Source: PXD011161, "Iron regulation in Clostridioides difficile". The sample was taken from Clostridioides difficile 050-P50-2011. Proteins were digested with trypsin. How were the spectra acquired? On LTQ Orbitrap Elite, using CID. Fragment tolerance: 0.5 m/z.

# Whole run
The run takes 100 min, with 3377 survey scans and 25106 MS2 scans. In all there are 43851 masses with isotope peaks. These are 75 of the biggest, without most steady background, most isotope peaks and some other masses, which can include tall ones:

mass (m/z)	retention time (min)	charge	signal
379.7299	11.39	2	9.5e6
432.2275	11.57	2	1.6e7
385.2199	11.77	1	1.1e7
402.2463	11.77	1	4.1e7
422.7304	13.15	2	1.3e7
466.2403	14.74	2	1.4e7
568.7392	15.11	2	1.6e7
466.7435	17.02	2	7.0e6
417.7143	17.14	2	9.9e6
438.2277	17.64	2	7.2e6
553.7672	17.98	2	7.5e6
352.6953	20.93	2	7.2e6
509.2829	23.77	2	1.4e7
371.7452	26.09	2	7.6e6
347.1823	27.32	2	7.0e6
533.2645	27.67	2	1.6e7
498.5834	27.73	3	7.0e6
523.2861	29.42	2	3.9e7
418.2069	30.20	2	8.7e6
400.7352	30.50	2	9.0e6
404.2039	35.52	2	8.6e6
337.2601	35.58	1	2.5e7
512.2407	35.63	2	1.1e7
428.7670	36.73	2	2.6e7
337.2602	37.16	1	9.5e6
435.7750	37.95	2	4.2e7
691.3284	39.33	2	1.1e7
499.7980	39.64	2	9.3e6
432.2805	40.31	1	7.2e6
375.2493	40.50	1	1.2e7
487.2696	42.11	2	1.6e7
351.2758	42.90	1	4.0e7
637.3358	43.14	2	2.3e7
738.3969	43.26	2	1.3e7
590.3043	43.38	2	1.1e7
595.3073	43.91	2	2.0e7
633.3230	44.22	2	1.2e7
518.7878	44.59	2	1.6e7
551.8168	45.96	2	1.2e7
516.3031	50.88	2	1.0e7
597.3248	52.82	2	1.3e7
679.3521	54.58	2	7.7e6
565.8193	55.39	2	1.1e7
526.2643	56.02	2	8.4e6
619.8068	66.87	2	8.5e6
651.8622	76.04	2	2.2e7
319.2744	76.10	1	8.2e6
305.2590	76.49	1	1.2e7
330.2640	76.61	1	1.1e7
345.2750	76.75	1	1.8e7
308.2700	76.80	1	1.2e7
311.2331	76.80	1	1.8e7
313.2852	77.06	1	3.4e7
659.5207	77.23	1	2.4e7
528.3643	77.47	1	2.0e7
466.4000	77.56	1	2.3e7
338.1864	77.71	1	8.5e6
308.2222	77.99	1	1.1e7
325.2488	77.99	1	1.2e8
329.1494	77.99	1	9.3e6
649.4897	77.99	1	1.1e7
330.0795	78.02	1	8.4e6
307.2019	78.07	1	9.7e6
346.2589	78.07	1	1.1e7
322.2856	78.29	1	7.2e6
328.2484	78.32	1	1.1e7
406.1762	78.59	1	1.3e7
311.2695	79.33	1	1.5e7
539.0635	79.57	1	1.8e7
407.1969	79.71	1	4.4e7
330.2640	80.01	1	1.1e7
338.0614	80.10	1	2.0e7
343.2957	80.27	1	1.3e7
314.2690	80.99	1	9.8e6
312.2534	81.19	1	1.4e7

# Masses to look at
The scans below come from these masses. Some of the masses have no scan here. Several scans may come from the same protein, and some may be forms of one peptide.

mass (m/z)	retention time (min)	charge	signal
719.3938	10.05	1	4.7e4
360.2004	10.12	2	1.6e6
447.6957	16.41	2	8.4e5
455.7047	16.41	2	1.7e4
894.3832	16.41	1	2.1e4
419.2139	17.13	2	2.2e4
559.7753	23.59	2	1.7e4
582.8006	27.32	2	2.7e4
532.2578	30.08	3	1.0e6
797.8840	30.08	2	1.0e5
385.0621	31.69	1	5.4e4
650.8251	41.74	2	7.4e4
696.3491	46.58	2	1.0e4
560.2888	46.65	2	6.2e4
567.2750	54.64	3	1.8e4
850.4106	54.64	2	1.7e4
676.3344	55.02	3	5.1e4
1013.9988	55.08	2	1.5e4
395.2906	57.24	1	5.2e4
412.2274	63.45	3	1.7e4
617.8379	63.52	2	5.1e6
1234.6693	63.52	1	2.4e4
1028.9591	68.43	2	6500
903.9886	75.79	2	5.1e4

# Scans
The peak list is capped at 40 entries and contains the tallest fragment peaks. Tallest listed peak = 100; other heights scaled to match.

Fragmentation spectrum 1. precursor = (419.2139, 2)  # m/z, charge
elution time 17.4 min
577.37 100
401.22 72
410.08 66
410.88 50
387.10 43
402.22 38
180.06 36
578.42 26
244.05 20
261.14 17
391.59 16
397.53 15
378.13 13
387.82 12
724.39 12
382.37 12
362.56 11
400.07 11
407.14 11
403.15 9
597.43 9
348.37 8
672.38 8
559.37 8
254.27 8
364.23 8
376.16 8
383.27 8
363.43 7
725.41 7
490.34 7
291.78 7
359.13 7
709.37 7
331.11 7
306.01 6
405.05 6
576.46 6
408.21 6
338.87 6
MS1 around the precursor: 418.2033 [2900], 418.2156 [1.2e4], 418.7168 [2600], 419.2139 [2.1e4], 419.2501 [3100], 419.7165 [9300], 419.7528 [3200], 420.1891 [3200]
First choice: IM[+15.9949]SVM[+15.9949]PK
ID confidence: 0.99
Other contenders: nothing close
Annotation: 244.05 y2, 261.14 b2, 348.37 b3, 410.08 parent-H2O++, 490.34 y4, 559.37 y5-H2O, 576.46 b5-H2O, 577.37 y5, 578.42 y5 isotope, 724.39 y6, 725.41 y6 isotope

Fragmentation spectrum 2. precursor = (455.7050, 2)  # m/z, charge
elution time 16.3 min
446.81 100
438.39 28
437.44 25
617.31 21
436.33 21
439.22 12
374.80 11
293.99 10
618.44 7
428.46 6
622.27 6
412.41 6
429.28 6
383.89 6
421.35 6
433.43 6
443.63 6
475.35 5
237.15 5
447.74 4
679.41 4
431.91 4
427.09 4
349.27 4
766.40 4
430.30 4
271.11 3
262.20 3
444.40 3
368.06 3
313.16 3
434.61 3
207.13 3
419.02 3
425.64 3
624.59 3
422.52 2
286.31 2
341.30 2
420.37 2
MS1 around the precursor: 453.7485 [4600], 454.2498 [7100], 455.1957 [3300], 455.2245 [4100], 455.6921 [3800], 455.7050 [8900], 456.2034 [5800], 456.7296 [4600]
First choice: SGSGWSSSR
ID confidence: 0.98
Other contenders: nothing close
Annotation: 262.20 y2, 271.11 b4-H2O, 349.27 y3, 374.80 y7-H2O++, 436.33 y4, 446.81 parent-H2O++, 475.35 b5, 679.41 y6, 766.40 y7

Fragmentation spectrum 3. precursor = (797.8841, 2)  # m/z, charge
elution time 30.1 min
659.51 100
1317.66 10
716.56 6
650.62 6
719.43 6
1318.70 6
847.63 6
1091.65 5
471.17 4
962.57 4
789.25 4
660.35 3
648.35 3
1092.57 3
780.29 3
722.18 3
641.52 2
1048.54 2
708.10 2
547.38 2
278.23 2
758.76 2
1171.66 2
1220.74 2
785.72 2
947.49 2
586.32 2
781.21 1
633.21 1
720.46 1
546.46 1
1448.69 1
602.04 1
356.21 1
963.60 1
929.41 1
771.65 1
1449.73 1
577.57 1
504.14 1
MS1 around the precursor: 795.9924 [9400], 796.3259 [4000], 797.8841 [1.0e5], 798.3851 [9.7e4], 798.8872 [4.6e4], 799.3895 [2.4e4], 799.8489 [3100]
First choice: YNPEEDKATGTLEK
ID confidence: 0.99
Other contenders: nothing close
Annotation: 278.23 b2, 547.38 y5, 648.35 y6, 650.62 y12-H2O++, 659.51 y12++, 716.56 y13++, 719.43 y7, 720.46 y7 isotope, 847.63 y8, 947.49 b8, 962.57 y9, 963.60 y9 isotope, 1048.54 b9, 1091.65 y10, 1092.57 y10 isotope, 1317.66 y12, 1318.70 y12 isotope, 1448.69 b13, 1449.73 b13 isotope

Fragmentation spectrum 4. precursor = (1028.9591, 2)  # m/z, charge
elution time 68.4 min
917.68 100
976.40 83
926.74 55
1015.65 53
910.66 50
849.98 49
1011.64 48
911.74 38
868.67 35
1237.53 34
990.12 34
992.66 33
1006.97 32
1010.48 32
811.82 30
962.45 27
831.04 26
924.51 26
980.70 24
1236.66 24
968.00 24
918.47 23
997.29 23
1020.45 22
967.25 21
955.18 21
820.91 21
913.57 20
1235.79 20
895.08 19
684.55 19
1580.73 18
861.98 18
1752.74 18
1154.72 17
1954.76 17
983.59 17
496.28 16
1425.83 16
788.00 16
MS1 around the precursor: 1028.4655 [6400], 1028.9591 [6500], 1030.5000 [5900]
First choice: unidentified

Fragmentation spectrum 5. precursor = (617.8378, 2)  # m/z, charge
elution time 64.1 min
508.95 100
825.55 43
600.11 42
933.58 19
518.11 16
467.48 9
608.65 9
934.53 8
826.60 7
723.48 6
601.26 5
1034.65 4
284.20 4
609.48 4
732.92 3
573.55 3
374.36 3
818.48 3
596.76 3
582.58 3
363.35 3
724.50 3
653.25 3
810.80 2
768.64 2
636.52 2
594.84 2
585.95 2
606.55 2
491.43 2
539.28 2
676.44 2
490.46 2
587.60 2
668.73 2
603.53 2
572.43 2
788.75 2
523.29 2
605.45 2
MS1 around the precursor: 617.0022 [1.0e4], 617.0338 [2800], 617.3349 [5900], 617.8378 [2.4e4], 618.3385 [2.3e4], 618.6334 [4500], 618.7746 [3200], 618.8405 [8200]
First choice: LSTPLSFDIGGK
ID confidence: 0.90
Other contenders: nothing close
Annotation: 284.20 b3-H2O, 374.36 y4, 467.48 y9++, 508.95 y10-H2O++, 518.11 y10++, 608.65 parent-H2O++, 636.52 y6, 723.48 y7, 724.50 y7 isotope, 818.48 y8-H2O, 933.58 y9, 934.53 y9 isotope, 1034.65 y10

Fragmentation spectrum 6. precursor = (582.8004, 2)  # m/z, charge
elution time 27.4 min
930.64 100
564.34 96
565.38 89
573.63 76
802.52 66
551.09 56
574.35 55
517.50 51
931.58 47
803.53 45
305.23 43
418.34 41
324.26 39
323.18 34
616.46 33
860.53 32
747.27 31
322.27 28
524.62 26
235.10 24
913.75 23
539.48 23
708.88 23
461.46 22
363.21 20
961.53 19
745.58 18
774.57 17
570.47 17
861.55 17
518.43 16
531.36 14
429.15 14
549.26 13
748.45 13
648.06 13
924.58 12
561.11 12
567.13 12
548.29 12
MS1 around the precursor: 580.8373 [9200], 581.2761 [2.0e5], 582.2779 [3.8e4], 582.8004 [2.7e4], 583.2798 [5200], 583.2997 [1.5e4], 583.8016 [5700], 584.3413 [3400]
First choice: SM[+15.9949]QGEVVITGK
ID confidence: 0.99
Other contenders: nothing close
Annotation: 235.10 b2, 305.23 y3, 363.21 b3, 418.34 y4, 517.50 y5, 518.43 y5 isotope, 539.48 y10++, 549.26 b5, 573.63 parent-H2O++, 616.46 y6, 745.58 y7, 747.27 b7, 748.45 b7 isotope, 802.52 y8, 860.53 b8, 861.55 b8 isotope, 930.64 y9, 931.58 y9 isotope, 961.53 b9

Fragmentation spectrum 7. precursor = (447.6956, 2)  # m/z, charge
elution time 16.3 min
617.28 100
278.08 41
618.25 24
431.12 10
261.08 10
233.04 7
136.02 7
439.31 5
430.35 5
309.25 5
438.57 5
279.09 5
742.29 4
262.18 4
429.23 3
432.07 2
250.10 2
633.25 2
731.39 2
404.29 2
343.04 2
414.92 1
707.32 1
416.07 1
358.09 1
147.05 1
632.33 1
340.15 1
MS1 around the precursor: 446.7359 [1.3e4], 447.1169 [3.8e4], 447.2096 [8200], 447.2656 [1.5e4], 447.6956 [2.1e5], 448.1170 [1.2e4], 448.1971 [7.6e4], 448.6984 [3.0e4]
Against scan 3, this peptide measures about 700.38 Da lighter. Recurring here: that scan's b2. Shifted by that mass, divided by the ion's charge: scan 3's y9 to 262.18 (y2 here), y12 to 617.28 (y5 here), y12++ to 309.25 (y5++ here).
First choice: YNPEEDK
ID confidence: 0.99
Other contenders: nothing close
Annotation: 250.10 a2, 261.08 b2-NH3, 262.18 y2, 278.08 b2, 309.25 y5++, 617.28 y5, 618.25 y5 isotope, 633.25 b5

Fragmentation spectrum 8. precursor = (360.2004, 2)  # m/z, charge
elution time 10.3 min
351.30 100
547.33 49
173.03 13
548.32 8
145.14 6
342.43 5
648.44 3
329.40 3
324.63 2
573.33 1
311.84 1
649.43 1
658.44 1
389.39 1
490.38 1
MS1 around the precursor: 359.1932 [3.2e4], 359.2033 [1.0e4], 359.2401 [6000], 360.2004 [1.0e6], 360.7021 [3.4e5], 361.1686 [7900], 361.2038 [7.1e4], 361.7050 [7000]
Against scan 3, the neutral mass is about 875.37 Da lighter. The peaks in common include scan 3's y5 and y6. Shifted by that mass: that scan's b9 to 173.03 (b2 here), b13 to 573.33 (b6 here).
First choice: ATGTLEK
ID confidence: 0.99
Other contenders: nothing close
Annotation: 145.14 a2, 173.03 b2, 324.63 y6++, 351.30 parent-H2O++, 389.39 y3, 547.33 y5, 548.32 y5 isotope, 573.33 b6, 648.44 y6, 649.43 y6 isotope

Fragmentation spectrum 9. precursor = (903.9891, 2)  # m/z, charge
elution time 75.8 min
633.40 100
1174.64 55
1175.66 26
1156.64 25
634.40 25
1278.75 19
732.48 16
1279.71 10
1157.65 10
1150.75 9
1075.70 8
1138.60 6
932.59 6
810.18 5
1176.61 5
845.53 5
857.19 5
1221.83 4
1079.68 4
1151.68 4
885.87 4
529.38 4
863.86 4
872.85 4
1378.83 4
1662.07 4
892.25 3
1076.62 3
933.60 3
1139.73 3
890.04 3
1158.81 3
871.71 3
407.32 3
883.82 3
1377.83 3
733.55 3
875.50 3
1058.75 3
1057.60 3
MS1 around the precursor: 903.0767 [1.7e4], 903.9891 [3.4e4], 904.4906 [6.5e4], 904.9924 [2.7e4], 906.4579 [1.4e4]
First choice: TSLGAVGAAM[+15.9949]SLVPEFIK
ID confidence: 0.99
Other contenders: nothing close
Annotation: 407.32 y3, 529.38 b6, 633.40 y5, 634.40 y5 isotope, 732.48 y6, 733.55 y6 isotope, 810.18 y16++, 845.53 y7, 875.50 b10, 932.59 y8, 933.60 y8 isotope, 1057.60 b12-H2O, 1075.70 b12, 1076.62 b12 isotope, 1079.68 y9, 1150.75 y10, 1151.68 y10 isotope, 1156.64 b13-H2O, 1157.65 b13-H2O isotope, 1174.64 b13, 1175.66 b13 isotope, 1221.83 y11, 1278.75 y12, 1279.71 y12 isotope, 1377.83 y13

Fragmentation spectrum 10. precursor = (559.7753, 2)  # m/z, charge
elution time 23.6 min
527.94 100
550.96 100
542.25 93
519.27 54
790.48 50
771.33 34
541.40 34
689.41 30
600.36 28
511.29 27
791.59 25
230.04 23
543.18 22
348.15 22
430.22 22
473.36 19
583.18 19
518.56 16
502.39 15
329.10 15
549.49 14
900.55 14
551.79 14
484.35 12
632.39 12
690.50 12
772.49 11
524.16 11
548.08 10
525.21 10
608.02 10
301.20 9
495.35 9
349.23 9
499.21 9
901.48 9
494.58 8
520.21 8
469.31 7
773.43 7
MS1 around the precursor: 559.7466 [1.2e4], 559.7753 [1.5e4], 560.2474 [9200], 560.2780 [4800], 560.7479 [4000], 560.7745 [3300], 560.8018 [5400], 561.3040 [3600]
First choice: DNVTGIGNSNK
ID confidence: 0.99
Other contenders: nothing close
Annotation: 230.04 b2, 301.20 a3, 329.10 b3, 348.15 y3, 430.22 b4, 469.31 b5-H2O, 502.39 y10++, 519.27 y5, 520.21 y5 isotope, 550.96 parent-H2O++, 600.36 b6, 632.39 y6, 689.41 y7, 690.50 y7 isotope, 771.33 b8, 772.49 b8 isotope, 790.48 y8, 791.59 y8 isotope

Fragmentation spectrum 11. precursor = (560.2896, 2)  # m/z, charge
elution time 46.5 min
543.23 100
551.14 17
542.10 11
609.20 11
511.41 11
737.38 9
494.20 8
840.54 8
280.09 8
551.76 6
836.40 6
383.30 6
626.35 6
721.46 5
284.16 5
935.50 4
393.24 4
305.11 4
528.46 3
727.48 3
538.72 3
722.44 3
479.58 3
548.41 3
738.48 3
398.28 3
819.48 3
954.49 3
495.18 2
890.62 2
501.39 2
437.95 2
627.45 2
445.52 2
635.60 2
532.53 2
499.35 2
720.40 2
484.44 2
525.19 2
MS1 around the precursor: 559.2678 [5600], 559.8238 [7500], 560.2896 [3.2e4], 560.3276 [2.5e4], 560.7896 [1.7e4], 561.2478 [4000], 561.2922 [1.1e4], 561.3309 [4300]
First choice: AIVVQDTLNM[+15.9949]
ID confidence: 0.99
Other contenders: nothing close
Annotation: 280.09 y2, 284.16 b3, 383.30 b4, 393.24 y3, 494.20 y4, 495.18 y4 isotope, 511.41 b5, 551.14 parent-H2O++, 609.20 y5, 626.35 b6, 627.45 b6 isotope, 720.40 y6-NH3, 727.48 b7, 737.38 y6, 738.48 y6 isotope, 819.48 y7-NH3, 836.40 y7, 840.54 b8, 935.50 y8, 954.49 b9

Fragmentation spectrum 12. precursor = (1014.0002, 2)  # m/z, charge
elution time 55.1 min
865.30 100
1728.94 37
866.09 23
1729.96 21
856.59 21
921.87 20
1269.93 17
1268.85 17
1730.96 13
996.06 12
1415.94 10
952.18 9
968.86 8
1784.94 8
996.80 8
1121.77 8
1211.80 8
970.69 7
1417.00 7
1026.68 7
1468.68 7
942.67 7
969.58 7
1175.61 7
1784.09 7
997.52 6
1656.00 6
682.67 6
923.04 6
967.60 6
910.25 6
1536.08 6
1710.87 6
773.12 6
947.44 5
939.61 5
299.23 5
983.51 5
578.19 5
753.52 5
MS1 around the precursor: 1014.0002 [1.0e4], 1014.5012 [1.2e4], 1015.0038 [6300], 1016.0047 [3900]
First choice: NALPSEFGGEGSQAYFKPK
ID confidence: 0.99
Other contenders: nothing close
Annotation: 299.23 b3, 578.19 y10++, 682.67 y5, 753.52 y6, 773.12 y14++, 856.59 b9-NH3, 865.30 y16++, 921.87 y17++, 968.86 y8, 1211.80 y11, 1268.85 y12, 1415.94 y13, 1417.00 y13 isotope, 1656.00 b16, 1710.87 y16-H2O, 1728.94 y16, 1729.96 y16 isotope, 1784.09 b17, 1784.94 b17 isotope

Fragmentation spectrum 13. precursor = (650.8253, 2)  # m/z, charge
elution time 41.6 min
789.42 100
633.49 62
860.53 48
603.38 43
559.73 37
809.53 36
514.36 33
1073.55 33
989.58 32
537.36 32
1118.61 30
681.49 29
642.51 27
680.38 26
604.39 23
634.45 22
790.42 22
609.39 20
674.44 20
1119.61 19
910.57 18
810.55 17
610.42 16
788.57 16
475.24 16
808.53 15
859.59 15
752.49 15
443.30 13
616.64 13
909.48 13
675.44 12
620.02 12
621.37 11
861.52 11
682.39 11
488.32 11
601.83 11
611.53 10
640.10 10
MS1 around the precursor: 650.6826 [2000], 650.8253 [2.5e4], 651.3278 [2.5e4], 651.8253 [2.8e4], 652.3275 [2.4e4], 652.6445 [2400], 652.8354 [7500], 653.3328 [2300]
First choice: EVYTGAAYEGIK
ID confidence: 0.85
Other contenders: nothing close
Annotation: 475.24 b4-H2O, 609.39 y5, 621.37 b6, 674.44 b7-H2O, 680.38 y6, 808.53 y8, 909.48 y9

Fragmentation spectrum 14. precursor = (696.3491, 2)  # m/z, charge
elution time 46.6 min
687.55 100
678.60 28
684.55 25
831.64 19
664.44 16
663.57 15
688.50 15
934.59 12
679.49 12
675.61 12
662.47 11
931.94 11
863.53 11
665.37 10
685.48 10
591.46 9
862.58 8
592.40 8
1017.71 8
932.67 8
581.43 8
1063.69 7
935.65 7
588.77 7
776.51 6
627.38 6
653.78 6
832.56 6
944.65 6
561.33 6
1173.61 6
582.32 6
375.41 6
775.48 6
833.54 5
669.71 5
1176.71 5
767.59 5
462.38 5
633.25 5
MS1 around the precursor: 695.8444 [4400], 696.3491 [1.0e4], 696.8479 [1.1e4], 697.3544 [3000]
First choice: AM[+15.9949]DNIM[+15.9949]PVLEVK
ID confidence: 0.90
Other contenders: nothing close
Annotation: 375.41 y3, 561.33 b5, 684.55 y6, 685.48 y6 isotope, 687.55 parent-H2O++, 831.64 y7, 832.56 y7 isotope, 944.65 y8, 1017.71 b9, 1173.61 y10

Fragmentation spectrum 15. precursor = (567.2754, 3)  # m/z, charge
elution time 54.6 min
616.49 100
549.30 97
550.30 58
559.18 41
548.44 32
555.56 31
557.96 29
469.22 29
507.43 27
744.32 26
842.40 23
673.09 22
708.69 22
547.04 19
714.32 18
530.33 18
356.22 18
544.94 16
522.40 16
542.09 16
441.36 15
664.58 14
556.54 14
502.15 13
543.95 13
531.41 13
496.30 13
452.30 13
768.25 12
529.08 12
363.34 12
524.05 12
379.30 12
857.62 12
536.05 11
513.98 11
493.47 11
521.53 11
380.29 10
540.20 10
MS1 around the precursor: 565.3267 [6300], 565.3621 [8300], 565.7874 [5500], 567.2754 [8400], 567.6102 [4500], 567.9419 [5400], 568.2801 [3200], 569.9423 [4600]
First choice: ANVALNFQQGDFTM[+15.9949]K
ID confidence: 0.99
Other contenders: nothing close
Annotation: 356.22 b4, 452.30 b5-NH3, 469.22 b5, 522.40 b10++, 559.18 y9++, 616.49 y10++, 673.09 y11++, 714.32 y6, 842.40 y7

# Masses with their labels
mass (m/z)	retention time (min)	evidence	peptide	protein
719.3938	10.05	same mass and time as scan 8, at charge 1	ATGTLEK	Membrane protein (A0AAX3GVM6)
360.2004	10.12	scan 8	ATGTLEK	Membrane protein (A0AAX3GVM6)
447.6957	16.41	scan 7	YNPEEDK	Membrane protein (A0AAX3GVM6)
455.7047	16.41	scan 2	SGSGWSSSR	HRNR of Homo sapiens, a contaminant
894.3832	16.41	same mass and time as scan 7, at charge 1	YNPEEDK	Membrane protein (A0AAX3GVM6)
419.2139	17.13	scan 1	IM[+15.9949]SVM[+15.9949]PK	Membrane protein (A0AAX3H1T9)
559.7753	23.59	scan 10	DNVTGIGNSNK	EAL domain-containing protein (A0A031WCT6)
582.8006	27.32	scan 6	SM[+15.9949]QGEVVITGK	EAL domain-containing protein (A0A031WCT6)
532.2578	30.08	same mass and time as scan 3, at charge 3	YNPEEDKATGTLEK	Membrane protein (A0AAX3GVM6)
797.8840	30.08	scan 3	YNPEEDKATGTLEK	Membrane protein (A0AAX3GVM6)
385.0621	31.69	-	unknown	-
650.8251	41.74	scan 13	EVYTGAAYEGIK	Membrane protein (A0AAX3GVM6)
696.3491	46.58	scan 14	AM[+15.9949]DNIM[+15.9949]PVLEVK	rpsG
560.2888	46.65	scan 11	AIVVQDTLNM[+15.9949]	PTS system mannose-specific EIID component (A0A031WBE3)
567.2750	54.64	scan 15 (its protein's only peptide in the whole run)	ANVALNFQQGDFTM[+15.9949]K	xynD (rests on one peptide)
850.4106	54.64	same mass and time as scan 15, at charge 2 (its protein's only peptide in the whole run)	ANVALNFQQGDFTM[+15.9949]K	xynD (rests on one peptide)
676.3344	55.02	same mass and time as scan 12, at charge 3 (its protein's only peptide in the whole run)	NALPSEFGGEGSQAYFKPK	secG (rests on one peptide)
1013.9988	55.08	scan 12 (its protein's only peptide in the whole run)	NALPSEFGGEGSQAYFKPK	secG (rests on one peptide)
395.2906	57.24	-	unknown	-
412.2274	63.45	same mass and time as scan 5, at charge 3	LSTPLSFDIGGK	PTS system mannose-specific EIID component (A0A031WBE3)
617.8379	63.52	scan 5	LSTPLSFDIGGK	PTS system mannose-specific EIID component (A0A031WBE3)
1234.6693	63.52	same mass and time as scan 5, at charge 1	LSTPLSFDIGGK	PTS system mannose-specific EIID component (A0A031WBE3)
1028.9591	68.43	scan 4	unknown	-
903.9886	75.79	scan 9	TSLGAVGAAM[+15.9949]SLVPEFIK	Membrane protein (A0AAX3GVM6)

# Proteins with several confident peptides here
- Scans 3, 7, 8, 9 and 13: 5 peptides of Membrane protein (SAMEA1710456_00339, A0AAX3GVM6). These scans cover residues 192-205, 266-277 and 307-324 of its 389 residues.
- Scans 5 and 11: 2 peptides of PTS system mannose-specific EIID component (manZ_5, A0A031WBE3). These scans cover residues 221-242 of its 287 residues.
- Scans 6 and 10: 2 peptides of EAL domain-containing protein (BN1096_520035, A0A031WCT6). These scans cover residues 130-140 and 330-340 of its 759 residues.